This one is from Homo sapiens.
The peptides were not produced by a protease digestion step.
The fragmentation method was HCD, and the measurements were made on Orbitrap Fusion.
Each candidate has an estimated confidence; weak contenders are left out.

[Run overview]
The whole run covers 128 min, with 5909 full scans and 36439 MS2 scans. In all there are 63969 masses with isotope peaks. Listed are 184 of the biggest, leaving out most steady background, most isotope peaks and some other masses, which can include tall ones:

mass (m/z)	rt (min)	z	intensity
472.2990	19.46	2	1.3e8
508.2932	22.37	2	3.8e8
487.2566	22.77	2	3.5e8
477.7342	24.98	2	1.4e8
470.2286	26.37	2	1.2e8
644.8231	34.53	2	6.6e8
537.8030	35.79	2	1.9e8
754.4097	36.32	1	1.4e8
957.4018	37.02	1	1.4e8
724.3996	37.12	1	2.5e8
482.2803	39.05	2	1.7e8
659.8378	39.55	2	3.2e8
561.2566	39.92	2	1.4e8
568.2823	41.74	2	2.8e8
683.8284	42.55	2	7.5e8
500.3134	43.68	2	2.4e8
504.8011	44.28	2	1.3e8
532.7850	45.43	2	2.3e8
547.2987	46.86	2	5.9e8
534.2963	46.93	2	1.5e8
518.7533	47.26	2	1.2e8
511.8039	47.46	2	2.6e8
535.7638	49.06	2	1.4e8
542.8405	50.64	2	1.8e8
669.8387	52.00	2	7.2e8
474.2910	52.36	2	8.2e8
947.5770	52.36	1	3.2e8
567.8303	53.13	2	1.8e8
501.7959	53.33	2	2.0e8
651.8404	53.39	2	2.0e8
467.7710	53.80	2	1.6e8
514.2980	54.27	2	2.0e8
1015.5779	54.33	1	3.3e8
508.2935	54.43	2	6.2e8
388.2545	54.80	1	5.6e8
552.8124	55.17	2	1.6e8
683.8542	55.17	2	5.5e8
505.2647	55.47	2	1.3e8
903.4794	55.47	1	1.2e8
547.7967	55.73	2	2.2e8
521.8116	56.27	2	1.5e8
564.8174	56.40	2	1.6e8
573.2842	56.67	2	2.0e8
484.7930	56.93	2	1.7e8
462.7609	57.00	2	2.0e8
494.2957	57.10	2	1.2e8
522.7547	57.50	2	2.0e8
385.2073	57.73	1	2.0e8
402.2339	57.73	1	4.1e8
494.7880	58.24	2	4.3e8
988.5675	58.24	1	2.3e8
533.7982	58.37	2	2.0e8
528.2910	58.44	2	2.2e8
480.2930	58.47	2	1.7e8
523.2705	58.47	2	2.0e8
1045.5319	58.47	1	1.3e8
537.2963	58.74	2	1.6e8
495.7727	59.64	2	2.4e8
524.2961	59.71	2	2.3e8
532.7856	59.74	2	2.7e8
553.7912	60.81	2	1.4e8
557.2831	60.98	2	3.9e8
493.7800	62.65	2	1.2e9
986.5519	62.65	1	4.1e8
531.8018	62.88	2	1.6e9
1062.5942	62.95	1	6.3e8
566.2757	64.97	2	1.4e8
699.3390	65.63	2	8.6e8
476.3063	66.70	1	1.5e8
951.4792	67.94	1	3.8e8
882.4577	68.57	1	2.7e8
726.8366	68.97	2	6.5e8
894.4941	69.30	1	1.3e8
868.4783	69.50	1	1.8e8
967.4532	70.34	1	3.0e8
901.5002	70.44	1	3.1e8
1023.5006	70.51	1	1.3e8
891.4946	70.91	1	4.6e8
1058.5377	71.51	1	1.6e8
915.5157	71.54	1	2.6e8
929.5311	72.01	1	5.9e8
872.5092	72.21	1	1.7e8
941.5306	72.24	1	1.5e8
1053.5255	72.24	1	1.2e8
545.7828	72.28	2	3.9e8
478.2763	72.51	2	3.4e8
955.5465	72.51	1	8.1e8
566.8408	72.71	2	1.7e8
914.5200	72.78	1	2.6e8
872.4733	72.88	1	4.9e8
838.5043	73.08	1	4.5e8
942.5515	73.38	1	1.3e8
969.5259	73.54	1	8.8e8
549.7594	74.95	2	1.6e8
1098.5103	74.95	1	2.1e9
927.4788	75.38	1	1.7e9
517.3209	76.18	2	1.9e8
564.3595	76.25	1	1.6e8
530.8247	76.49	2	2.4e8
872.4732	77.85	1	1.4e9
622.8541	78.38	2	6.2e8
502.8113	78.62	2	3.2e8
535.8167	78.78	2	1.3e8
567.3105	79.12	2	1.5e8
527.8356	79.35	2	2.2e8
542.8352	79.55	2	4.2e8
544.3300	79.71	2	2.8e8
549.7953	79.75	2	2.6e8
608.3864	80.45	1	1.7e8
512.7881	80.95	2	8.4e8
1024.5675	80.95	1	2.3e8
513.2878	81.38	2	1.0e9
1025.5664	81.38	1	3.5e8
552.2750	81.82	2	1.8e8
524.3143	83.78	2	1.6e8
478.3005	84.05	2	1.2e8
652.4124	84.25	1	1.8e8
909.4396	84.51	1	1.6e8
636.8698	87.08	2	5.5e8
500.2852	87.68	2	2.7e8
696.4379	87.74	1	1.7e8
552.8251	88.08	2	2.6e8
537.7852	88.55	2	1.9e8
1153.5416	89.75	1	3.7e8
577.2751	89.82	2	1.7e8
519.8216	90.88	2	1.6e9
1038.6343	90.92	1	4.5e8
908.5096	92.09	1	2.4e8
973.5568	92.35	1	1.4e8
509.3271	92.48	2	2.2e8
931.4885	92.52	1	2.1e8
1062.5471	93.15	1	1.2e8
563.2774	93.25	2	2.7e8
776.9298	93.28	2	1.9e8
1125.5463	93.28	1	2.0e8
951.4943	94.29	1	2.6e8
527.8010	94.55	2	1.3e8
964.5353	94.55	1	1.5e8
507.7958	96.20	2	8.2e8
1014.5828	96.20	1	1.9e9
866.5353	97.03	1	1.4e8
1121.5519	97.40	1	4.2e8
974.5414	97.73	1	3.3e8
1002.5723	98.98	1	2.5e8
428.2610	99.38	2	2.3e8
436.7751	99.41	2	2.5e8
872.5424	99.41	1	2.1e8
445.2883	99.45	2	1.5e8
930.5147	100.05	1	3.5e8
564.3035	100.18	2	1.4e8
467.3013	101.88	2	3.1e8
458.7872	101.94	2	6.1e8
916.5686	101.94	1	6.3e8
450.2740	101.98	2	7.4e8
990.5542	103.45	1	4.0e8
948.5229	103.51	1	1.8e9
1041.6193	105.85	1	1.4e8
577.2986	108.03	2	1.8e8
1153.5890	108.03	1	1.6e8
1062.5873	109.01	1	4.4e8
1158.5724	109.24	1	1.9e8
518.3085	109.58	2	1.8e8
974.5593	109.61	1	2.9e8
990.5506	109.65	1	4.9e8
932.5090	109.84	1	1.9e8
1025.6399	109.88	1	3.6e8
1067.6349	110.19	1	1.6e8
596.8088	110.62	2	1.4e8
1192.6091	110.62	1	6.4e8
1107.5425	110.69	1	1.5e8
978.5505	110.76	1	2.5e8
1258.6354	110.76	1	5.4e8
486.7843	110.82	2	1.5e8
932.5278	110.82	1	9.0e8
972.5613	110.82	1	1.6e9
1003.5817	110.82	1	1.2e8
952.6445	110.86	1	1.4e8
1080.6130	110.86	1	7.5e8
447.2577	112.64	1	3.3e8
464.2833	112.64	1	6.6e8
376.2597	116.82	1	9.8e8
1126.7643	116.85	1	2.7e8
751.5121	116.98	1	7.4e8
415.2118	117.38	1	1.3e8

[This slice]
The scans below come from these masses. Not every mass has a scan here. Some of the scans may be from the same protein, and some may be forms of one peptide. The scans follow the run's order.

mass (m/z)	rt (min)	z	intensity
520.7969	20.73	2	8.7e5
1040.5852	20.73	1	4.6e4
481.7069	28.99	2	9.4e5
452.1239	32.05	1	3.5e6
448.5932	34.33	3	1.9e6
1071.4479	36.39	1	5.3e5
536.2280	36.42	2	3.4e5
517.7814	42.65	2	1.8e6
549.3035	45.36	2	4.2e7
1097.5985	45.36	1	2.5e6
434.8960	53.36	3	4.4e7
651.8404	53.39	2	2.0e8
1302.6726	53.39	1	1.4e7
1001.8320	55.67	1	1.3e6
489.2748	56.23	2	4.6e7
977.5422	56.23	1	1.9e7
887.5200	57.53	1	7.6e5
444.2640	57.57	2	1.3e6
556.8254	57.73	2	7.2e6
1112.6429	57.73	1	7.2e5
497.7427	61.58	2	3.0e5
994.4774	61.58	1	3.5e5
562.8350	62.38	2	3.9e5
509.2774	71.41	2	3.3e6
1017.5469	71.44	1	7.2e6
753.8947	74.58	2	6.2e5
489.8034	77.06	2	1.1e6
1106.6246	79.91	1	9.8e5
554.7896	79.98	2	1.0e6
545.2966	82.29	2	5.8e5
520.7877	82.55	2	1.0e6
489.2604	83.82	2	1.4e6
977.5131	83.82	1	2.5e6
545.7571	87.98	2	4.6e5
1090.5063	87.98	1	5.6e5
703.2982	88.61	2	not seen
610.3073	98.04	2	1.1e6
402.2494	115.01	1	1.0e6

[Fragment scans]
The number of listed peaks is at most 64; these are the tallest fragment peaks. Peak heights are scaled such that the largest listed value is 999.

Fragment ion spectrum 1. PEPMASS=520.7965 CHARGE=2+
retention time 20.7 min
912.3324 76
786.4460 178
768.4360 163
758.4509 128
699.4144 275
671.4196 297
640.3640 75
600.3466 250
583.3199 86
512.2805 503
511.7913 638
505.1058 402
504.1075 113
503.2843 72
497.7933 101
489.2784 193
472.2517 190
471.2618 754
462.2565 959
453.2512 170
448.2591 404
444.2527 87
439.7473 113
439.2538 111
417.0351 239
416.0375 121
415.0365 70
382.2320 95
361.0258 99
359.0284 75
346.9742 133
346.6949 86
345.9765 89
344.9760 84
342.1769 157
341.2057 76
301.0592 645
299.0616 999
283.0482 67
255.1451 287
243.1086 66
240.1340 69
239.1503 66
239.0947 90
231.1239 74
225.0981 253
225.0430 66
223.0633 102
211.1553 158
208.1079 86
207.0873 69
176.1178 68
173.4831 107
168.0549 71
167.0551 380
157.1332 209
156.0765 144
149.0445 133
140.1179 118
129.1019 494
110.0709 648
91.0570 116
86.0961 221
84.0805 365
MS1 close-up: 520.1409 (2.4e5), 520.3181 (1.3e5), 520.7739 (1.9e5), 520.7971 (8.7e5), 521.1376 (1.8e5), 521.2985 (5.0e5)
Fragment annotation: {"255.1451": "y2", "342.1769": "y3", "472.2517": "b4", "600.3466": "b5", "699.4144": "b6", "786.4460": "b7", "462.2565": "b8++", "239.1503": "b2-NH3", "583.3199": "b5-NH3", "341.2057": "b6-H2O++", "768.4360": "b7-H2O", "453.2512": "b8-H2O++", "444.2527": "a4", "671.4196": "a6", "758.4509": "a7", "511.7913": "precursor-H2O++", "512.2805": "precursor-NH3++", "84.0805": "Imm-K-NH3", "110.0709": "Imm-H"}
Suggested sequence: RVSEKVSHV (prob. 99%)
Protein: Talin-1 (TLN1, Q9Y490)

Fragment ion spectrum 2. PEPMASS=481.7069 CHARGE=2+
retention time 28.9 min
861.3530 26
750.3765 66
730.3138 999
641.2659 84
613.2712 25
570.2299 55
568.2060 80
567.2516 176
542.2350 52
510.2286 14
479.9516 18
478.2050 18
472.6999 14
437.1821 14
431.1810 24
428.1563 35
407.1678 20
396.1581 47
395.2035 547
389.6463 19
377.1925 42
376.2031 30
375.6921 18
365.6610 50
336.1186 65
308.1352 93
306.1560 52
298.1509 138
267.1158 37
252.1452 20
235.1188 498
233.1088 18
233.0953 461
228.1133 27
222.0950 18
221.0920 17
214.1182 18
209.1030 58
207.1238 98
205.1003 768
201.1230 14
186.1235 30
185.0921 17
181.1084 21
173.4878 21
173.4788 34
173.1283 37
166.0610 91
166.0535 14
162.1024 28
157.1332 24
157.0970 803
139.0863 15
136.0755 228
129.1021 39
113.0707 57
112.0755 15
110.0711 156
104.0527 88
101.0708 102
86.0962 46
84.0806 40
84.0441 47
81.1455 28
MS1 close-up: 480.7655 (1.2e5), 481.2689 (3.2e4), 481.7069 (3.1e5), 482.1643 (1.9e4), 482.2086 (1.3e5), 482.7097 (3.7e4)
Fragment annotation: {"298.1509": "y3", "395.2035": "y4", "510.2286": "y5", "567.2516": "y6", "730.3138": "y7", "365.6610": "y7++", "861.3530": "y8", "431.1810": "y8++", "233.0953": "b2", "396.1581": "b3", "568.2060": "b5", "437.1821": "b8++", "377.1925": "y4-H2O", "205.1003": "a2", "472.6999": "precursor-H2O++", "181.1084": "internal HA-CO", "207.1238": "internal PH-CO", "209.1030": "internal HA", "221.0920": "internal YG", "235.1188": "internal PH", "306.1560": "internal PHA", "336.1186": "internal YGD", "407.1678": "internal GDPH", "104.0527": "Imm-M", "110.0711": "Imm-H", "136.0755": "Imm-Y"}
Suggested sequence: TMYGDPHAA (prob. 99%)
Protein: Homeobox protein Meis1 (MEIS1, O00470)

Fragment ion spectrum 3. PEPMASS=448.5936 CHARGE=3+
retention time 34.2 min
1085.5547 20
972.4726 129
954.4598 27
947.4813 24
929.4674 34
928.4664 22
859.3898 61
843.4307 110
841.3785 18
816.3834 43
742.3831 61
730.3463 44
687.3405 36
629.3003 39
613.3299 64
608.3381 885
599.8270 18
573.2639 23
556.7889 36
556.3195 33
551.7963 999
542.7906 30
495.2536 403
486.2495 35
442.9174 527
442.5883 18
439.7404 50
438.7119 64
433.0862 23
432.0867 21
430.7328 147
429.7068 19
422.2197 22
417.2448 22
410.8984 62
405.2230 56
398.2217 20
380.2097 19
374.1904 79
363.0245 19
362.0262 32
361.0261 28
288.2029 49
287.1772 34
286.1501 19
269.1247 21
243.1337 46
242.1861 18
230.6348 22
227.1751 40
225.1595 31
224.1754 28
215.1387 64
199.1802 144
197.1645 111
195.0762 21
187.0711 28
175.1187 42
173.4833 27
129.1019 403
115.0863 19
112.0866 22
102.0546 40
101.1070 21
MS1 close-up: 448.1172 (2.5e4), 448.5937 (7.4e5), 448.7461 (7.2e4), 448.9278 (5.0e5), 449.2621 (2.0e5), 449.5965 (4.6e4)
Fragment annotation: {"288.2029": "y2", "417.2448": "y3", "287.1772": "y4++", "380.2097": "y6++", "430.7328": "y7++", "495.2536": "y8++", "551.7963": "y9++", "608.3381": "y10++", "242.1861": "b2", "556.3195": "y4-NH3", "742.3831": "y6-NH3", "843.4307": "y7-NH3", "422.2197": "y7-NH3++", "972.4726": "y8-NH3", "486.2495": "y8-H2O++", "1085.5547": "y9-NH3", "542.7906": "y9-H2O++", "599.8270": "y10-NH3++", "224.1754": "b2-H2O", "225.1595": "b2-NH3", "101.1070": "a1", "442.5883": "precursor-H2O+++", "442.9174": "precursor-NH3+++", "187.0711": "internal GE", "199.1802": "internal LI-CO", "215.1387": "internal IE-CO", "227.1751": "internal LI", "243.1337": "internal IE", "286.1501": "internal ER", "102.0546": "Imm-E", "112.0866": "Imm-R-NH3"}
Suggested sequence: KLIETGERERL (prob. 99%)
Protein: Transcription and mRNA export factor ENY2 (ENY2, Q9NPA8)

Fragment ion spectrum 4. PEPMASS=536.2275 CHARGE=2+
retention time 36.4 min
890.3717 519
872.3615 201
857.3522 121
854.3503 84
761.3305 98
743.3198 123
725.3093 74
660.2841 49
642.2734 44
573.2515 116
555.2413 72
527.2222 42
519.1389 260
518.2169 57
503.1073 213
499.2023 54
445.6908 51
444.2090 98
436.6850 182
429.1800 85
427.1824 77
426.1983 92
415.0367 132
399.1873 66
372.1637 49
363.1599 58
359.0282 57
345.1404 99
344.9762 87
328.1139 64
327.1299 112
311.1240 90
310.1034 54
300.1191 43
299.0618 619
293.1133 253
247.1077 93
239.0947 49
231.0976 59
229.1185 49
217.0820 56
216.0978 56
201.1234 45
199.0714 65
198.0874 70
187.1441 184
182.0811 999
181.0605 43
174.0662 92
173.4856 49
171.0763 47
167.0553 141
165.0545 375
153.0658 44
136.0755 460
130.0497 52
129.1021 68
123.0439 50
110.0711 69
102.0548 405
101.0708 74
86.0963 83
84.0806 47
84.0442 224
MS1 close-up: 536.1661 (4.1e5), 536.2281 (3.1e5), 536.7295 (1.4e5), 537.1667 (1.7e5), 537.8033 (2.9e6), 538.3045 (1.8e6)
Fragment annotation: {"182.0811": "y1", "311.1240": "y2", "499.2023": "y4", "216.0978": "b2", "345.1404": "b3", "444.2090": "b4", "573.2515": "b5", "660.2841": "b6", "761.3305": "b7", "890.3717": "b8", "293.1133": "y2-H2O", "198.0874": "b2-H2O", "199.0714": "b2-NH3", "327.1299": "b3-H2O", "328.1139": "b3-NH3", "426.1983": "b4-H2O", "427.1824": "b4-NH3", "555.2413": "b5-H2O", "642.2734": "b6-H2O", "743.3198": "b7-H2O", "872.3615": "b8-H2O", "101.0708": "a1", "527.2222": "precursor-H2O++", "201.1234": "internal EV-CO", "217.0820": "internal SE", "229.1185": "internal EV", "231.0976": "internal TE", "84.0442": "Imm-E-H2O", "102.0548": "Imm-E", "136.0755": "Imm-Y"}
Suggested sequence: QSEVESTEY (prob. 99%)
Protein: Caprin-1 (CAPRIN1, Q14444)

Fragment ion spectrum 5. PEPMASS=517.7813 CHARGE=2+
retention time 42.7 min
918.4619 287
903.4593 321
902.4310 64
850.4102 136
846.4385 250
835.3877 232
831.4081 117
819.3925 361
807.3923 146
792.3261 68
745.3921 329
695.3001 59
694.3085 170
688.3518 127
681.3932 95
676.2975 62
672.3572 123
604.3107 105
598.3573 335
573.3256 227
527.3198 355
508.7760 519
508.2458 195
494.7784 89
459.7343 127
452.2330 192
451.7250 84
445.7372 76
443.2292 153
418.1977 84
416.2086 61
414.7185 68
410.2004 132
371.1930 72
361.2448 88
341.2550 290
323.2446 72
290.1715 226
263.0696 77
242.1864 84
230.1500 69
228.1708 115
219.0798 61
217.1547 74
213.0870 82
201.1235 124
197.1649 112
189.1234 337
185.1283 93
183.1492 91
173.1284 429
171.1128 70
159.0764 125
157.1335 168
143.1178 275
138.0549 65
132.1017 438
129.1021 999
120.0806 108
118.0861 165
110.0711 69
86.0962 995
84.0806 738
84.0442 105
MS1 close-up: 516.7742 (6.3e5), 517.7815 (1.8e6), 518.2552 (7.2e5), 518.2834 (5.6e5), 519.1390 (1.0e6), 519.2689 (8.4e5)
Fragment annotation: {"132.1017": "y1", "189.1234": "y2", "290.1715": "y3", "508.2458": "y5", "694.3085": "y7", "807.3923": "y8", "228.1708": "b2", "341.2550": "b3", "527.3198": "b5", "598.3573": "b6", "745.3921": "b7", "846.4385": "b8", "903.4593": "b9", "452.2330": "b9++", "171.1128": "y2-H2O", "676.2975": "y7-H2O", "323.2446": "b3-H2O", "681.3932": "b7-CH4SO", "414.7185": "b8-H2O++", "443.2292": "b9-H2O++", "508.7760": "precursor-H2O++", "159.0764": "internal TG", "219.0798": "internal AM[Oxidation]", "371.1930": "internal LGEA", "84.0442": "Imm-E-H2O", "84.0806": "Imm-K-NH3", "86.0962": "Imm-L/I"}
Suggested sequence: KVLGEAM[Oxidation]TGI (prob. 99%)
Protein: Talin-1 (TLN1, Q9Y490)
Probable co-eluting peptide: SLM[Oxidation]DPDTKL (2+, m/z 518.26): b2 201.1235, y3 361.2448, y5 573.3256, y6 688.3518, y7 835.3877

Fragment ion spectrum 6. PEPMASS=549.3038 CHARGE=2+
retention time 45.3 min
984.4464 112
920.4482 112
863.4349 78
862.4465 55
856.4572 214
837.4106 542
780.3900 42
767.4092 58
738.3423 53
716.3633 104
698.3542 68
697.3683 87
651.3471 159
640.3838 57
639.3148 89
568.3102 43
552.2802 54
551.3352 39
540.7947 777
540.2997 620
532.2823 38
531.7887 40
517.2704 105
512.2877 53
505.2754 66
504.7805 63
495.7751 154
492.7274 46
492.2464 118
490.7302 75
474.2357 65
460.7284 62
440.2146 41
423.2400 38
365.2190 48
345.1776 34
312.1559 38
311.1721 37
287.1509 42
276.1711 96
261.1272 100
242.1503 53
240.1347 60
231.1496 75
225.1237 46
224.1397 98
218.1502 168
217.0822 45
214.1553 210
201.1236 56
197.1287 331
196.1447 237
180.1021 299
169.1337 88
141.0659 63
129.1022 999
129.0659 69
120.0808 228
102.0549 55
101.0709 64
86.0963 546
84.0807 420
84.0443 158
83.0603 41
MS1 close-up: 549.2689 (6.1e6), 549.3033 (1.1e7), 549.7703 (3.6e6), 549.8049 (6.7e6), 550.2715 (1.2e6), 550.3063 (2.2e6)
Fragment annotation: {"218.1502": "y2", "365.2190": "y3", "512.2877": "y4", "640.3838": "y5", "856.4572": "y7", "242.1503": "b2", "504.7805": "b8++", "201.1236": "y2-NH3", "224.1397": "b2-H2O", "225.1237": "b2-NH3", "311.1721": "b3-H2O", "312.1559": "b3-NH3", "440.2146": "b4-H2O", "568.3102": "b5-H2O", "716.3633": "b6-NH3", "862.4465": "b7-H2O", "863.4349": "b7-NH3", "495.7751": "b8-H2O++", "101.0709": "a1", "214.1553": "a2", "540.2997": "precursor-H2O++", "540.7947": "precursor-NH3++", "217.0822": "internal SE", "276.1711": "internal KF", "345.1776": "internal SEK", "423.2400": "internal KFF", "492.2464": "internal SEKF", "551.3352": "internal KFFK", "552.2802": "internal EKFF", "84.0443": "Imm-E-H2O", "84.0807": "Imm-K-NH3", "86.0963": "Imm-L/I", "102.0549": "Imm-E", "120.0808": "Imm-F"}
Suggested sequence: QLSEKFFKA (prob. 99%)
Protein: DNA topoisomerase 2-beta (TOP2B, Q02880)

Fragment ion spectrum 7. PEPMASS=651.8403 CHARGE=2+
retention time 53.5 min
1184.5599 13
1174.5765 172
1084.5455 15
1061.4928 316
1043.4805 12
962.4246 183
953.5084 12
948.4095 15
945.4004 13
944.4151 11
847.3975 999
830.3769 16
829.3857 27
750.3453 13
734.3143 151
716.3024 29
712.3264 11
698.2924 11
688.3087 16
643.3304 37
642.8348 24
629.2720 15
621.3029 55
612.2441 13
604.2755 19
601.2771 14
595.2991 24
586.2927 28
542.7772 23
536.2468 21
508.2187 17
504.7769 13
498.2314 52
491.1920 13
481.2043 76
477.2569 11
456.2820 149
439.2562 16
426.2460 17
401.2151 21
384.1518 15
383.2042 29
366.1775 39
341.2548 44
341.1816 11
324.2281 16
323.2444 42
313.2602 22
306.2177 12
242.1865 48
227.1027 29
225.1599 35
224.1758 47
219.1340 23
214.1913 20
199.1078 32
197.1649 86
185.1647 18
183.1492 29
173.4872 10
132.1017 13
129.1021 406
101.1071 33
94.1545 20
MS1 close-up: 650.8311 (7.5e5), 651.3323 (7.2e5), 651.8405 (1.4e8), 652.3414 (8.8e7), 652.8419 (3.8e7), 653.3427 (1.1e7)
Fragment annotation: {"132.1017": "y1", "219.1340": "y2", "621.3029": "y5", "750.3453": "y6", "847.3975": "y7", "962.4246": "y8", "1061.4928": "y9", "1174.5765": "y10", "242.1865": "b2", "341.2548": "b3", "456.2820": "b4", "953.5084": "b8", "477.2569": "b8++", "1084.5455": "b9", "542.7772": "b9++", "586.2927": "b10++", "604.2755": "y5-NH3", "829.3857": "y7-H2O", "830.3769": "y7-NH3", "944.4151": "y8-H2O", "945.4004": "y8-NH3", "1043.4805": "y9-H2O", "224.1758": "b2-H2O", "225.1599": "b2-NH3", "323.2444": "b3-H2O", "324.2281": "b3-NH3", "439.2562": "b4-NH3", "101.1071": "a1", "214.1913": "a2", "313.2602": "a3", "642.8348": "precursor-H2O++", "643.3304": "precursor-NH3++", "199.1078": "internal PE-CO", "227.1027": "internal PE", "383.2042": "internal PER", "498.2314": "internal DPER", "629.2720": "internal PERDM", "716.3024": "internal PERDMS"}
Suggested sequence: KLVDPERDMSL (prob. 99%)
Protein: Caprin-1 (CAPRIN1, Q14444)

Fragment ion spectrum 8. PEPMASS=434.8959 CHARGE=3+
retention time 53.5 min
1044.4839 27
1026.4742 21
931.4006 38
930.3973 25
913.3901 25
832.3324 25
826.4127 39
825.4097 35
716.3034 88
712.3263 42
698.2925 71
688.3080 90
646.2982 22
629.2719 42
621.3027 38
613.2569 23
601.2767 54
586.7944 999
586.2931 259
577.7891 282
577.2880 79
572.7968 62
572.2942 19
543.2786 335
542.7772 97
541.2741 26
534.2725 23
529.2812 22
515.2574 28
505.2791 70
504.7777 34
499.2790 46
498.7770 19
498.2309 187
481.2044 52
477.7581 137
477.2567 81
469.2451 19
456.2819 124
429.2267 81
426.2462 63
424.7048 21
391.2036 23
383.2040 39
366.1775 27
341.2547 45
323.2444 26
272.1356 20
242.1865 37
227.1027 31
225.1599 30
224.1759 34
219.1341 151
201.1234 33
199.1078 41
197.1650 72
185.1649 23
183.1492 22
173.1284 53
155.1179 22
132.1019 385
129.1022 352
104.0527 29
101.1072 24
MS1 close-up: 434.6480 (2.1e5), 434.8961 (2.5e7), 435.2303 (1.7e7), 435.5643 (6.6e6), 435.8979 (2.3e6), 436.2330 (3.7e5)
Same neutral mass as scan 7, at another charge and at about the same time. The peaks in common include that scan's b3, b4, b8++, b9++, b10++, y1, y2 and y5.
Fragment annotation: {"132.1019": "y1", "219.1341": "y2", "621.3027": "y5", "242.1865": "b2", "341.2547": "b3", "456.2819": "b4", "477.2567": "b8++", "542.7772": "b9++", "586.2931": "b10++", "201.1234": "y2-H2O", "224.1759": "b2-H2O", "225.1599": "b2-NH3", "323.2444": "b3-H2O", "577.2880": "b10-H2O++", "101.1072": "a1", "383.2040": "internal PER", "498.2309": "internal DPER", "629.2719": "internal PERDM", "716.3034": "internal PERDMS", "104.0527": "Imm-M"}
Suggested sequence: KLVDPERDMSL (prob. 99%)
Protein: Caprin-1 (CAPRIN1, Q14444)

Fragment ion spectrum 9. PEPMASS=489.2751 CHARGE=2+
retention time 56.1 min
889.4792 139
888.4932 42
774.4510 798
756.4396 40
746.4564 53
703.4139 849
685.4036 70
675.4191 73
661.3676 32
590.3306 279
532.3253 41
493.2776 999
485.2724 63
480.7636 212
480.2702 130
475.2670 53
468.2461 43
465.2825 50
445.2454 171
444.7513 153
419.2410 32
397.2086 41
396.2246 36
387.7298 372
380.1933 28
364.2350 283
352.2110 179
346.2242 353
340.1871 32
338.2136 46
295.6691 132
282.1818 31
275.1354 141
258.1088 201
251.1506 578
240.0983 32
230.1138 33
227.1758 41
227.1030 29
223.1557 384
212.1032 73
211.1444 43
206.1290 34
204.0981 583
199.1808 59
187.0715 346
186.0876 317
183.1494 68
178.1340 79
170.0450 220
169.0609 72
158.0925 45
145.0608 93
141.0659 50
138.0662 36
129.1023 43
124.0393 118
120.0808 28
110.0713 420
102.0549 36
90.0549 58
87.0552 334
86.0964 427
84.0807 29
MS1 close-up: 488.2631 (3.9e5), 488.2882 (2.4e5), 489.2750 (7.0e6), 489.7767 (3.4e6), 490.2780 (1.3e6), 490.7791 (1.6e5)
Fragment annotation: {"90.0549": "y1", "204.0981": "y2", "275.1354": "y3", "485.2724": "y5", "251.1506": "b2", "364.2350": "b3", "493.2776": "b4", "590.3306": "b5", "295.6691": "b5++", "703.4139": "b6", "352.2110": "b6++", "774.4510": "b7", "387.7298": "b7++", "888.4932": "b8", "444.7513": "b8++", "186.0876": "y2-H2O", "187.0715": "y2-NH3", "258.1088": "y3-NH3", "468.2461": "y5-NH3", "346.2242": "b3-H2O", "475.2670": "b4-H2O", "685.4036": "b6-H2O", "756.4396": "b7-H2O", "223.1557": "a2", "465.2825": "a4", "675.4191": "a6", "746.4564": "a7", "480.2702": "precursor-H2O++", "480.7636": "precursor-NH3++", "183.1494": "internal PL-CO", "199.1808": "internal LI-CO", "211.1444": "internal PL", "227.1030": "internal EP", "227.1758": "internal LI", "282.1818": "internal PLA", "340.1871": "internal IEP", "396.2246": "internal PLAN", "86.0964": "Imm-L/I", "87.0552": "Imm-N", "102.0549": "Imm-E", "110.0713": "Imm-H"}
Suggested sequence: HLIEPLANA (prob. 99%)
Protein: Talin-1 (TLN1, Q9Y490)

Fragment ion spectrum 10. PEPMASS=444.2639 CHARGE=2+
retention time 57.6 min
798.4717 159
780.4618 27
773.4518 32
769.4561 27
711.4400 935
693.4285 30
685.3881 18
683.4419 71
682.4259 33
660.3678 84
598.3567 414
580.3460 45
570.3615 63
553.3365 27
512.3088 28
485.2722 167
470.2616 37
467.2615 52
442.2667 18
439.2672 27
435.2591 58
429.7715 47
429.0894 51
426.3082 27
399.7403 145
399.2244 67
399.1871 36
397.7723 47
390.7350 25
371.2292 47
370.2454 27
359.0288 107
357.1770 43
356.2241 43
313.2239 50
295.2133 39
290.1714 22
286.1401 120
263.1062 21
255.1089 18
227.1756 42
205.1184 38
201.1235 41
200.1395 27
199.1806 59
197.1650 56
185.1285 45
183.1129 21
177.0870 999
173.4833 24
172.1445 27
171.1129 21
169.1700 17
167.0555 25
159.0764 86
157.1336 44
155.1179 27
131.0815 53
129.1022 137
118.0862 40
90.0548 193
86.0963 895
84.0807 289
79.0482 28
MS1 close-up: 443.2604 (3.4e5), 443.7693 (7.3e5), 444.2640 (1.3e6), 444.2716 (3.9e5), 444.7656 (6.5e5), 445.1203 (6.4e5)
Fragment annotation: {"90.0548": "y1", "177.0870": "y2", "290.1714": "y3", "200.1395": "b2", "313.2239": "b3", "370.2454": "b4", "485.2722": "b5", "598.3567": "b6", "711.4400": "b7", "356.2241": "b7++", "798.4717": "b8", "399.7403": "b8++", "159.0764": "y2-H2O", "183.1129": "b2-NH3", "295.2133": "b3-H2O", "467.2615": "b5-H2O", "580.3460": "b6-H2O", "693.4285": "b7-H2O", "780.4618": "b8-H2O", "390.7350": "b8-H2O++", "172.1445": "a2", "570.3615": "a6", "683.4419": "a7", "435.2591": "precursor-H2O++", "157.1336": "internal AL-CO", "171.1129": "internal LG", "185.1285": "internal AL", "199.1806": "internal LI-CO", "201.1235": "internal IS", "227.1756": "internal LI", "286.1401": "internal LGD", "357.1770": "internal ALGD", "399.2244": "internal LGDL", "84.0807": "Imm-K-NH3", "86.0963": "Imm-L/I"}
Suggested sequence: KALGDLISA (prob. 95%)
Protein: Talin-1 (TLN1, Q9Y490)

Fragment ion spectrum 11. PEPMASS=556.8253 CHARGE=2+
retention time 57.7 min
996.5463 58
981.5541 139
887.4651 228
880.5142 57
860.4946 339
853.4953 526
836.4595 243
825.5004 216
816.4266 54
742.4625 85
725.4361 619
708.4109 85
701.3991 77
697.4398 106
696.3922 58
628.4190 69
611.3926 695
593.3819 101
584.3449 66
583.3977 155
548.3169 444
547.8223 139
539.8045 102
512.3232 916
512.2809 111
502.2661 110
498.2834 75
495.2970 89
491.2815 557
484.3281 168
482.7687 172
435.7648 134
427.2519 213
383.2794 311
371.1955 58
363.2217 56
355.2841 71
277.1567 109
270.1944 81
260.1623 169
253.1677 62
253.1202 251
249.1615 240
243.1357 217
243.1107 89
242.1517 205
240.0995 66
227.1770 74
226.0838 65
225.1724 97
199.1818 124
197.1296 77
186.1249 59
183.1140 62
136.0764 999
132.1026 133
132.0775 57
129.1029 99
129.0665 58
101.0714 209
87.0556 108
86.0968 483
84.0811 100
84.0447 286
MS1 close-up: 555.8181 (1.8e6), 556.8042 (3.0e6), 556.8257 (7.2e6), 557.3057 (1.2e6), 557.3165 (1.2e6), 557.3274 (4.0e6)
Fragment annotation: {"260.1623": "y3", "502.2661": "y7", "270.1944": "b2", "383.2794": "b3", "611.3926": "b5", "725.4361": "b7", "363.2217": "b7++", "853.4953": "b9", "427.2519": "b9++", "242.1517": "y3-H2O", "253.1677": "b2-NH3", "593.3819": "b5-H2O", "708.4109": "b7-NH3", "355.2841": "a3", "583.3977": "a5", "697.4398": "a7", "825.5004": "a9", "547.8223": "precursor-H2O++", "548.3169": "precursor-NH3++", "243.1107": "internal GGGA", "84.0447": "Imm-E-H2O", "86.0968": "Imm-L/I"}
Suggested sequence: RIIVEGGGAVAA (prob. 85%)
Protein: Armadillo repeat-containing protein 6 (ARMC6, Q6NXE6)

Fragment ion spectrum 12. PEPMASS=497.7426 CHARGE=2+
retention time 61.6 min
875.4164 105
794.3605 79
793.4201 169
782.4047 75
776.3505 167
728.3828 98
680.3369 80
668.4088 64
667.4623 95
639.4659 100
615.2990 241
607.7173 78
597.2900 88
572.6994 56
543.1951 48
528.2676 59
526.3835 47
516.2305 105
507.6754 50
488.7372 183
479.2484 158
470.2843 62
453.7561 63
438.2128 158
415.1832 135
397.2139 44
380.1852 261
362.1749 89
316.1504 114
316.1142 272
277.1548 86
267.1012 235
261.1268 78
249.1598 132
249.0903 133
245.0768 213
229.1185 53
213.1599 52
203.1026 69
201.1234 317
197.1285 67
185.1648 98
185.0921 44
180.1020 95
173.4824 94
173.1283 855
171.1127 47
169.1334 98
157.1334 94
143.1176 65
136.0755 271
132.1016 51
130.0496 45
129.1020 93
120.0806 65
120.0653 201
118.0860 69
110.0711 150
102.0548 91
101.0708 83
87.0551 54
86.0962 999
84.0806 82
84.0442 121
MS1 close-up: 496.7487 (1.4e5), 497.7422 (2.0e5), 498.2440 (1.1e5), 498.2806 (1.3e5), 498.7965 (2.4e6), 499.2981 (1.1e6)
Fragment annotation: {"120.0653": "y1", "267.1012": "y2", "380.1852": "y3", "479.2484": "y4", "794.3605": "y7", "201.1234": "b2", "316.1504": "b3", "516.2305": "b5", "615.2990": "b6", "728.3828": "b7", "875.4164": "b8", "102.0548": "y1-H2O", "203.1026": "y2-CH4SO", "249.0903": "y2-H2O", "362.1749": "y3-H2O", "776.3505": "y7-H2O", "597.2900": "b6-H2O", "173.1283": "a2", "488.7372": "precursor-H2O++", "143.1176": "internal AV-CO", "171.1127": "internal AV", "185.1648": "internal VI-CO", "213.1599": "internal VI", "229.1185": "internal LD", "245.0768": "internal DE", "261.1268": "internal IM[Oxidation]", "316.1142": "internal DEA", "415.1832": "internal DEAV", "84.0442": "Imm-E-H2O", "86.0962": "Imm-L/I"}
Suggested sequence: SLDEAVIM[Oxidation]T (prob. 99%)
Protein: Delta(24)-sterol reductase (DHCR24, Q15392)

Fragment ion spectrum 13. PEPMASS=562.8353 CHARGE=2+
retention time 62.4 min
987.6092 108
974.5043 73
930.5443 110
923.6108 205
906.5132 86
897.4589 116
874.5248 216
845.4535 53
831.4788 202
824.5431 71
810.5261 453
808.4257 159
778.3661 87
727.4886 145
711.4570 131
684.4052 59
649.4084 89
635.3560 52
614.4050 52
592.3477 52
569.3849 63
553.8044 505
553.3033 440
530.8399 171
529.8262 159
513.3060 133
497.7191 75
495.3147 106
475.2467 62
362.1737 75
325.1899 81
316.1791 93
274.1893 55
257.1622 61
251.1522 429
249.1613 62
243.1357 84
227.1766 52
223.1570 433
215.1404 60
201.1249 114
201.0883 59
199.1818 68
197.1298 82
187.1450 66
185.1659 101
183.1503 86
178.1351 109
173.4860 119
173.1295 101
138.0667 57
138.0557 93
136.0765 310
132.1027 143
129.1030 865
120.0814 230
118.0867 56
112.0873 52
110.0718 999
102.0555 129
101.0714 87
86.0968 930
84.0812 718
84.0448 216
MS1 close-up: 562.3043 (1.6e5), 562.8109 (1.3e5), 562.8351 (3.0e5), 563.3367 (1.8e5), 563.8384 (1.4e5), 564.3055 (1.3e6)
Fragment annotation: {"118.0867": "y1", "274.1893": "y2", "614.4050": "y5", "727.4886": "y6", "874.5248": "y7", "987.6092": "y8", "251.1522": "b2", "257.1622": "y2-NH3", "810.5261": "y7-CH4SO", "923.6108": "y8-CH4SO", "223.1570": "a2", "530.8399": "precursor-CH4SO++", "84.0448": "Imm-Q-NH3", "86.0968": "Imm-L/I", "101.0714": "Imm-Q", "110.0718": "Imm-H", "112.0873": "Imm-R-NH3"}
Suggested sequence: HLM[Oxidation]LQLVRV (prob. 99%)
Protein: General vesicular transport factor p115 (USO1, O60763)

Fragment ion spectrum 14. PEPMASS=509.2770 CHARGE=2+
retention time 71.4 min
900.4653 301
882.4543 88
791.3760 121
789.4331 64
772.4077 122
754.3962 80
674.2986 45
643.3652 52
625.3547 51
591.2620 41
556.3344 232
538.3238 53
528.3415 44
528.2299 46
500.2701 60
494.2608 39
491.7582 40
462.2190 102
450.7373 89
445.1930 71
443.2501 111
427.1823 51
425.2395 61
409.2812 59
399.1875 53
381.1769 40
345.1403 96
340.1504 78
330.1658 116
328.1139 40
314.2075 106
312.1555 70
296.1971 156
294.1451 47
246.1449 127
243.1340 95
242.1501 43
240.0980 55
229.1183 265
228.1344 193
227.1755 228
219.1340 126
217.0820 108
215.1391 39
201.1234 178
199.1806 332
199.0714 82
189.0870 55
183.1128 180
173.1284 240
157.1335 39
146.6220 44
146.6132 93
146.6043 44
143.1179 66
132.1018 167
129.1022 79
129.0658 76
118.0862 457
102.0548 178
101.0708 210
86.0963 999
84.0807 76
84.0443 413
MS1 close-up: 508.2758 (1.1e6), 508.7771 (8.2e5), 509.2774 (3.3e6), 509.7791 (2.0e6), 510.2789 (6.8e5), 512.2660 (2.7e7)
Fragment annotation: {"118.0862": "y1", "246.1449": "y2", "462.2190": "y4", "591.2620": "y5", "791.3760": "y7", "227.1755": "b2", "314.2075": "b3", "556.3344": "b5", "643.3652": "b6", "772.4077": "b7", "900.4653": "b8", "228.1344": "y2-H2O", "229.1183": "y2-NH3", "445.1930": "y4-NH3", "296.1971": "b3-H2O", "409.2812": "b4-H2O", "538.3238": "b5-H2O", "625.3547": "b6-H2O", "754.3962": "b7-H2O", "882.4543": "b8-H2O", "199.1806": "a2", "528.3415": "a5", "500.2701": "precursor-H2O++", "173.1284": "internal LS-CO", "183.1128": "internal LS-H2O", "189.0870": "internal ES-CO", "199.0714": "internal ES-H2O", "201.1234": "internal LS", "215.1391": "internal LE-CO", "217.0820": "internal ES", "243.1340": "internal LE", "312.1555": "internal SLE-H2O", "330.1658": "internal SLE", "345.1403": "internal SEQ", "443.2501": "internal LSLE", "84.0443": "Imm-E-H2O", "86.0963": "Imm-L/I", "101.0708": "Imm-Q", "102.0548": "Imm-E"}
Suggested sequence: ILSLESEQV (prob. 99%)
Protein: Nucleoporin Nup37 (NUP37, Q8NFH4)

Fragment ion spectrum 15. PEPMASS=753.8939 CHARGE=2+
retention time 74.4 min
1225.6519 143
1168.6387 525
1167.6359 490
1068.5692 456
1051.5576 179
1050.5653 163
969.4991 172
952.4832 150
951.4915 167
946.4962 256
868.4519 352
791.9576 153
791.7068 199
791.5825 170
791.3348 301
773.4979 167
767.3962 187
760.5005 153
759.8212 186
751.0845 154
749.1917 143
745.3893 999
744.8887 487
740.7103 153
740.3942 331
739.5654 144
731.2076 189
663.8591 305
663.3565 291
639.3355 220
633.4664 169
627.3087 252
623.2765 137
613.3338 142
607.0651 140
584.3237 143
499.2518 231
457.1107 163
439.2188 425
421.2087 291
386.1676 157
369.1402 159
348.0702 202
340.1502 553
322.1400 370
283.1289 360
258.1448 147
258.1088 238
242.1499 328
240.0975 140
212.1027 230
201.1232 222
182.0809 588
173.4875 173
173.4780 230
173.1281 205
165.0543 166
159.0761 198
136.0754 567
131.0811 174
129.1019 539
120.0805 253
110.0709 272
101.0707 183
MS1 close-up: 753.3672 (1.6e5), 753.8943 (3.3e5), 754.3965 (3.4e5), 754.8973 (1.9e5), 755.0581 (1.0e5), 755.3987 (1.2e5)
Fragment annotation: {"182.0809": "y1", "283.1289": "y2", "340.1502": "y3", "439.2188": "y4", "639.3355": "y6", "767.3962": "y7", "242.1499": "b2", "499.2518": "b4", "627.3087": "b5", "740.3942": "b6", "868.4519": "b7", "969.4991": "b8", "1068.5692": "b9", "1167.6359": "b10", "322.1400": "y3-H2O", "421.2087": "y4-H2O", "951.4915": "b8-H2O", "1050.5653": "b9-H2O", "744.8887": "precursor-H2O++", "131.0811": "internal GT-CO", "159.0761": "internal GT", "173.1281": "internal TV-CO", "201.1232": "internal TV", "240.0975": "internal QE-H2O", "258.1088": "internal QE", "258.1448": "internal VGT", "386.1676": "internal QQE", "101.0707": "Imm-Q", "136.0754": "Imm-Y", "1168.6387": "b10 isotope"}
Suggested sequence: LQQEQLQTVVGTY (prob. 99%)
Protein: Caprin-1 (CAPRIN1, Q14444)

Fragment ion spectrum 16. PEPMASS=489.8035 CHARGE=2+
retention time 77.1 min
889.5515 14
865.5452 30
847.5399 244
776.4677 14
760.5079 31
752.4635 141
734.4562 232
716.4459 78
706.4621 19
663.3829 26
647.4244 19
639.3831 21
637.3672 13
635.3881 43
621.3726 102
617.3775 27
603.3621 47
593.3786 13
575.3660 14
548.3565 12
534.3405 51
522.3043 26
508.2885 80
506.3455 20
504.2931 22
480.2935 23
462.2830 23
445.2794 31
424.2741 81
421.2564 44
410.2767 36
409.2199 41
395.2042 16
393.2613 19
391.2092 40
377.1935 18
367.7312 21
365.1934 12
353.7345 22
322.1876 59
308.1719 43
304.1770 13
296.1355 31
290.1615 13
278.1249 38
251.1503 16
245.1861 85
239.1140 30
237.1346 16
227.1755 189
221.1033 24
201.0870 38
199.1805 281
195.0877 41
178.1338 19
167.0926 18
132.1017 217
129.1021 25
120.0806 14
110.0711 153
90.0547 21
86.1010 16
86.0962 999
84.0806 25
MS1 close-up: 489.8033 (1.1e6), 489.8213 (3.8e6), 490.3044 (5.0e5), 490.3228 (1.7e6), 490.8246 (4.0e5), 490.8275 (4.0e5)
Fragment annotation: {"90.0547": "y1", "227.1755": "b2", "548.3565": "b5", "647.4244": "b6", "760.5079": "b7", "889.5515": "b8", "445.2794": "b8++", "201.0870": "y2-H2O", "663.3829": "y6-H2O", "199.1805": "a2", "237.1346": "internal HV", "251.1503": "internal LH", "322.1876": "internal ALH", "421.2564": "internal ALHV", "86.0962": "Imm-L/I", "110.0711": "Imm-H"}
Suggested sequence: LLALHVLEA (prob. 95%)
Protein: Probable E3 ubiquitin-protein ligase HERC1 (HERC1, Q15751)

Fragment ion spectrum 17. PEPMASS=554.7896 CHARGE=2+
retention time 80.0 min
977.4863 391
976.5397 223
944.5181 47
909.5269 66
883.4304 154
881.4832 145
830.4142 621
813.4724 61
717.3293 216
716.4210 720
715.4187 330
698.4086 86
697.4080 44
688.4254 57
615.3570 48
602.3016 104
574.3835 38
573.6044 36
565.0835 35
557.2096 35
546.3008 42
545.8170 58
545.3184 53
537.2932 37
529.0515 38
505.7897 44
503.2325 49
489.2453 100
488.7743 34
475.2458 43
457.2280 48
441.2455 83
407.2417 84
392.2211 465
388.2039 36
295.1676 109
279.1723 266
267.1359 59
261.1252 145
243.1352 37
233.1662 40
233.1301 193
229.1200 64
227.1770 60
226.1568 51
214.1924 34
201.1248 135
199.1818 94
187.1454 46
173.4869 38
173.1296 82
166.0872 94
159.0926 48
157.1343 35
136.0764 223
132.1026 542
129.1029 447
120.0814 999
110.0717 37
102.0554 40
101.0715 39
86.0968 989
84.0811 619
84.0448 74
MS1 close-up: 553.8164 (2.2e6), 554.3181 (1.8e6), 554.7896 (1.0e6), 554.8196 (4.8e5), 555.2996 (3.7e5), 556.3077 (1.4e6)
Fragment annotation: {"132.1026": "y1", "279.1723": "y2", "388.2039": "b3", "503.2325": "b4", "602.3016": "b5", "717.3293": "b6", "830.4142": "b7", "977.4863": "b8", "489.2453": "b8++", "201.1248": "internal DL-CO", "229.1200": "internal DL", "84.0448": "Imm-Q-NH3", "84.0811": "Imm-K-NH3", "86.0968": "Imm-L/I", "101.0715": "Imm-Q", "120.0814": "Imm-F"}
Suggested sequence: KMQDVDLFI (prob. 99%)
Protein: O-phosphoseryl-tRNA(Sec) selenium transferase (SEPSECS, Q9HD40)

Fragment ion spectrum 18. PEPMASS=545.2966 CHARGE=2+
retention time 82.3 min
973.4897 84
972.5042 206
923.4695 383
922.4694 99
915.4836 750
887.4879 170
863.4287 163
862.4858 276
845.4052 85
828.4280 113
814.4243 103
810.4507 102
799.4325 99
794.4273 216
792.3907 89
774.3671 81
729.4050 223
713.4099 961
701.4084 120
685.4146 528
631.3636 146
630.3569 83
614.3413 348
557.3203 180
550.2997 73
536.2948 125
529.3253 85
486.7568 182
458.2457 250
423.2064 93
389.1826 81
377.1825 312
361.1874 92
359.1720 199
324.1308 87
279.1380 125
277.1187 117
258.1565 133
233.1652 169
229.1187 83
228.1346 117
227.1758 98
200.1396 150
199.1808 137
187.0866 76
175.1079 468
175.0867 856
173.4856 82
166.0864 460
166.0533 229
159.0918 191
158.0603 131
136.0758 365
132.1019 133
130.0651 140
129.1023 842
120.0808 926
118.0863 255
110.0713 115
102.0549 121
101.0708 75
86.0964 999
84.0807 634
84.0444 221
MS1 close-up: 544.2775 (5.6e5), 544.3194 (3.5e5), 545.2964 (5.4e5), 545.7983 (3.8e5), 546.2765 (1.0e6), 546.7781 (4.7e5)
Fragment annotation: nothing assigned
Suggested sequence: unidentified

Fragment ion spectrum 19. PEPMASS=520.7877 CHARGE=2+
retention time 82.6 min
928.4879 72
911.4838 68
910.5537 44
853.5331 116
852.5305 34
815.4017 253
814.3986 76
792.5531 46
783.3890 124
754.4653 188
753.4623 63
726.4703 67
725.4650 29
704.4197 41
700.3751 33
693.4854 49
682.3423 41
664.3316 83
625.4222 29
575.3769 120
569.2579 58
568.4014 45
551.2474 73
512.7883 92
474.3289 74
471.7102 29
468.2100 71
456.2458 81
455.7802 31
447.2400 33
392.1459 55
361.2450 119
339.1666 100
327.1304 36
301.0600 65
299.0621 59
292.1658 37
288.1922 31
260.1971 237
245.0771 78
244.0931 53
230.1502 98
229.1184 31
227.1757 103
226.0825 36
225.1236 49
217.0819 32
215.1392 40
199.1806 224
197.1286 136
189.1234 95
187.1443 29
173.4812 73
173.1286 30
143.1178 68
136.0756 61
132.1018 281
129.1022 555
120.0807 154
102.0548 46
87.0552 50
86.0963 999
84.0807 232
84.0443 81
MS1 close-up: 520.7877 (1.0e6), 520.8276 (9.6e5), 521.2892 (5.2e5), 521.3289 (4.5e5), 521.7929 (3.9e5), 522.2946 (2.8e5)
Fragment annotation: {"132.1018": "y1", "260.1971": "y2", "814.3986": "y6", "227.1757": "b2", "682.3423": "y5-NH3", "199.1806": "a2", "392.1459": "internal DEF", "84.0443": "Imm-E-H2O", "84.0807": "Imm-K-NH3", "86.0963": "Imm-L/I", "102.0548": "Imm-E", "120.0807": "Imm-F", "136.0756": "Imm-Y"}
Suggested sequence: LLDEFYKL (prob. 70%)
Protein: Caprin-1 (CAPRIN1, Q14444), if the peptide is right

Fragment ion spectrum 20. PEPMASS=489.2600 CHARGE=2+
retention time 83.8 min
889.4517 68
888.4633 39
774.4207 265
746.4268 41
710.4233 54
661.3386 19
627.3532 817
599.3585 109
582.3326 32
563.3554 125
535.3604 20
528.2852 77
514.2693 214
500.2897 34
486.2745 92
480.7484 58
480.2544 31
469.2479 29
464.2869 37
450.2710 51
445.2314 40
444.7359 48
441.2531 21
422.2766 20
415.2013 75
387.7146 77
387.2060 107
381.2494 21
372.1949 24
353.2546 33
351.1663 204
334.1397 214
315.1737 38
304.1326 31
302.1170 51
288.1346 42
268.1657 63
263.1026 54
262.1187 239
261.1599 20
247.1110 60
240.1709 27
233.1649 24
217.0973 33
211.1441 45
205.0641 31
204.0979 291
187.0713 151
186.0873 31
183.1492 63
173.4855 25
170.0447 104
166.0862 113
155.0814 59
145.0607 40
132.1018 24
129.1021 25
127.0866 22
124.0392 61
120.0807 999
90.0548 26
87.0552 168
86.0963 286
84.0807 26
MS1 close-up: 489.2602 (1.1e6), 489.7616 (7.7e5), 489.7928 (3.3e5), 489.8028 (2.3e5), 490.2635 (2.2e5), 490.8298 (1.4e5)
Fragment annotation: {"90.0548": "y1", "204.0979": "y2", "351.1663": "y3", "247.1110": "b2", "304.1326": "b3", "514.2693": "b5", "627.3532": "b6", "774.4207": "b7", "888.4633": "b8", "186.0873": "y2-H2O", "187.0713": "y2-NH3", "334.1397": "y3-NH3", "450.2710": "b5-CH4SO", "563.3554": "b6-CH4SO", "710.4233": "b7-CH4SO", "486.2745": "a5", "599.3585": "a6", "746.4268": "a7", "480.2544": "precursor-H2O++", "480.7484": "precursor-NH3++", "127.0866": "internal GP-CO", "155.0814": "internal GP", "183.1492": "internal PL-CO", "205.0641": "internal M[Oxidation]G", "211.1441": "internal PL", "233.1649": "internal IF-CO", "261.1599": "internal IF", "262.1187": "internal FN", "268.1657": "internal GPL", "302.1170": "internal M[Oxidation]GP", "381.2494": "internal GPLI", "415.2013": "internal M[Oxidation]GPL", "86.0963": "Imm-L/I", "87.0552": "Imm-N", "120.0807": "Imm-F"}
Suggested sequence: VM[Oxidation]GPLIFNA (prob. 99%)
Protein: AF4/FMR2 family member 4 (AFF4, Q9UHB7)

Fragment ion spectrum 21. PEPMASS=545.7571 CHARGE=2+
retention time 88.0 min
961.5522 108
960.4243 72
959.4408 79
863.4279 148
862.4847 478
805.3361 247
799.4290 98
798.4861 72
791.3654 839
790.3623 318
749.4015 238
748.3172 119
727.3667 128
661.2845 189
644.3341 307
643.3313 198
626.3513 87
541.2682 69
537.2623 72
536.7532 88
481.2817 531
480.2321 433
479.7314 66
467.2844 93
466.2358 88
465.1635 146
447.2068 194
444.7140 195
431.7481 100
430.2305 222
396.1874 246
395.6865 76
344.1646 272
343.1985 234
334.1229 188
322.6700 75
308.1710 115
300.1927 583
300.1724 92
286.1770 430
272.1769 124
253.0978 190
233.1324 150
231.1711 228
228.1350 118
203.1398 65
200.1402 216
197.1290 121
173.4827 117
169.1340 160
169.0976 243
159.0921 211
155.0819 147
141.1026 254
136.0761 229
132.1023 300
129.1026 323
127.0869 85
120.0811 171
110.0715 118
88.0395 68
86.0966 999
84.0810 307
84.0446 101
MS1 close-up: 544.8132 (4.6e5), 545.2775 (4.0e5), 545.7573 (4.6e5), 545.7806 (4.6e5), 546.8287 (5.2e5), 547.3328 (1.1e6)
Fragment annotation: {"132.1023": "y1", "286.1770": "y3", "343.1985": "y4", "430.2305": "y5", "626.3513": "y7", "334.1229": "b2", "465.1635": "b3", "661.2845": "b5", "748.3172": "b6", "805.3361": "b7", "536.7532": "precursor-H2O++", "86.0966": "Imm-L/I", "159.0921": "Imm-W"}
Suggested sequence: WM[Oxidation]MPVSGPGL (prob. 95%); or WMM[Oxidation]PVSGPGL (prob. 5%)
Positional isomers that this scan does not fully resolve.
Protein: Probable E3 ubiquitin-protein ligase HERC1 (HERC1, Q15751)

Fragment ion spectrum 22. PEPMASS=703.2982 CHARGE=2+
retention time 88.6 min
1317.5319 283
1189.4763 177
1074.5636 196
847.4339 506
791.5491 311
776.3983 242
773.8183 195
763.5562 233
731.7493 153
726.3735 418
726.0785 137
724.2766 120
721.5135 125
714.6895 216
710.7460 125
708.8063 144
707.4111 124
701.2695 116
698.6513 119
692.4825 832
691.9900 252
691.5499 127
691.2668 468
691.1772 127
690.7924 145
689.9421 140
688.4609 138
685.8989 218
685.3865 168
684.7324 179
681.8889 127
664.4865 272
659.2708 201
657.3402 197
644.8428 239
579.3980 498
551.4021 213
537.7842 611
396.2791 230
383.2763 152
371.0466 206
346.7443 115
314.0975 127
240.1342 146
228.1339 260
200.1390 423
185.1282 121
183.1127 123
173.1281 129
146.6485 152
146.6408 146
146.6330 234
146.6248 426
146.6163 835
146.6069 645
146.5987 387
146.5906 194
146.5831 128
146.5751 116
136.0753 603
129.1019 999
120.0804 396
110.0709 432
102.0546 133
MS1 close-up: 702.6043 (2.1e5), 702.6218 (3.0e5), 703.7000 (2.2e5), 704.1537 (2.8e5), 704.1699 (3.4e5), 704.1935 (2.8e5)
Fragment annotation: nothing assigned
Suggested sequence: no reliable match

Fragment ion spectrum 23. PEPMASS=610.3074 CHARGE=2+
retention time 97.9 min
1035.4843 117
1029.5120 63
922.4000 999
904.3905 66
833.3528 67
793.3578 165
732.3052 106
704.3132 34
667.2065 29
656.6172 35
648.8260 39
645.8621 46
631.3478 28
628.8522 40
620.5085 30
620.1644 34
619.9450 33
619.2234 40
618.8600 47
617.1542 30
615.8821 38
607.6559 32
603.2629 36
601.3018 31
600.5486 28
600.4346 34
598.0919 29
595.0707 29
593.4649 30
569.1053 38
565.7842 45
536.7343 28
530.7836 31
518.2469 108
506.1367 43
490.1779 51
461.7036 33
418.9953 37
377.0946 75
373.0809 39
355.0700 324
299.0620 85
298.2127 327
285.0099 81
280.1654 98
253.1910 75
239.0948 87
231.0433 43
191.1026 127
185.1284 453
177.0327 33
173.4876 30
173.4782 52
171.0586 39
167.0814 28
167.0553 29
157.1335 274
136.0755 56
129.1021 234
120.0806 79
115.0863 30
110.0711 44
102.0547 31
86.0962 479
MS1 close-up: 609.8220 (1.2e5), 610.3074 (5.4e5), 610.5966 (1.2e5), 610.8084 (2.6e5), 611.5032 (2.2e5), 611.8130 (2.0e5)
Fragment annotation: nothing assigned
Suggested sequence: no peptide assigned

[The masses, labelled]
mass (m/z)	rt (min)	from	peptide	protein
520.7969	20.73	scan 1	RVSEKVSHV	TLN1
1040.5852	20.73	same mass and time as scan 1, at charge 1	RVSEKVSHV	TLN1
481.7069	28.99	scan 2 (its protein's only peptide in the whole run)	TMYGDPHAA	MEIS1 (rests on one peptide)
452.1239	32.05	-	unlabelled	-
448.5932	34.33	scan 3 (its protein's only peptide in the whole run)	KLIETGERERL	ENY2 (rests on one peptide)
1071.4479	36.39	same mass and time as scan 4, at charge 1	QSEVESTEY	CAPRIN1
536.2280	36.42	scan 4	QSEVESTEY	CAPRIN1
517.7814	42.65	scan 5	KVLGEAM[Oxidation]TGI	TLN1
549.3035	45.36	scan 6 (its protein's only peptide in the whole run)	QLSEKFFKA	TOP2B (rests on one peptide)
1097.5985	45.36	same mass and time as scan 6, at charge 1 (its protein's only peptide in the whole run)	QLSEKFFKA	TOP2B (rests on one peptide)
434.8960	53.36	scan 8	KLVDPERDMSL	CAPRIN1
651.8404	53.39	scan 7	KLVDPERDMSL	CAPRIN1
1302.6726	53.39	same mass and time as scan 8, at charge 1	KLVDPERDMSL	CAPRIN1
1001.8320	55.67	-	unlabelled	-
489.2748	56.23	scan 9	HLIEPLANA	TLN1
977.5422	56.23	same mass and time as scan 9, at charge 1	HLIEPLANA	TLN1
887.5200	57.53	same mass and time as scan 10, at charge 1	KALGDLISA	TLN1
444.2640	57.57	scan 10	KALGDLISA	TLN1
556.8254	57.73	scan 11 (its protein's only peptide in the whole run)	RIIVEGGGAVAA	ARMC6 (rests on one peptide)
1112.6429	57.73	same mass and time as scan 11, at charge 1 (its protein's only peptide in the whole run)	RIIVEGGGAVAA	ARMC6 (rests on one peptide)
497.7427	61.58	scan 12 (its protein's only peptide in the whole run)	SLDEAVIM[Oxidation]T	DHCR24 (rests on one peptide)
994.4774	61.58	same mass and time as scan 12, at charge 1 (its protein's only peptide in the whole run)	SLDEAVIM[Oxidation]T	DHCR24 (rests on one peptide)
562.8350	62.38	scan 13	HLM[Oxidation]LQLVRV	USO1
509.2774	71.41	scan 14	ILSLESEQV	NUP37
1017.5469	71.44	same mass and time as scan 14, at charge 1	ILSLESEQV	NUP37
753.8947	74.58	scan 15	LQQEQLQTVVGTY	CAPRIN1
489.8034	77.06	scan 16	LLALHVLEA	HERC1
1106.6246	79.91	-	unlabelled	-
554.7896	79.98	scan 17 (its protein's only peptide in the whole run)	KMQDVDLFI	SEPSECS (rests on one peptide)
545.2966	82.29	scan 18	unlabelled	-
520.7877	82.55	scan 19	LLDEFYKL (uncertain)	CAPRIN1, if the peptide is right
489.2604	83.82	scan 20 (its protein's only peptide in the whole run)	VM[Oxidation]GPLIFNA	AFF4 (rests on one peptide)
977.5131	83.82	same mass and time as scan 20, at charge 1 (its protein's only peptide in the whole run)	VM[Oxidation]GPLIFNA	AFF4 (rests on one peptide)
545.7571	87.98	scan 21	WM[Oxidation]MPVSGPGL (site uncertain)	HERC1
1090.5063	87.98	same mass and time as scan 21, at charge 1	WM[Oxidation]MPVSGPGL (site uncertain)	HERC1
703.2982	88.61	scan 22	unlabelled	-
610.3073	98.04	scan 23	unlabelled	-
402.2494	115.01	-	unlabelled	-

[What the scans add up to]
- Scans 1, 5, 9 and 10: 4 peptides of Talin-1 (TLN1, Q9Y490). These scans cover residues 1401-1410, 1711-1719, 1956-1964 and 2089-2097 of its 2541 residues.
- Scans 4, 7, 8 and 15: 3 peptides of Caprin-1 (CAPRIN1, Q14444). These scans cover residues 191-201, 286-294 and 561-573 of its 709 residues. Scan 19 may belong here too.
- Scans 16 and 21: 2 peptides of Probable E3 ubiquitin-protein ligase HERC1 (HERC1, Q15751). These scans cover residues 177-186 and 1955-1963 of its 4861 residues.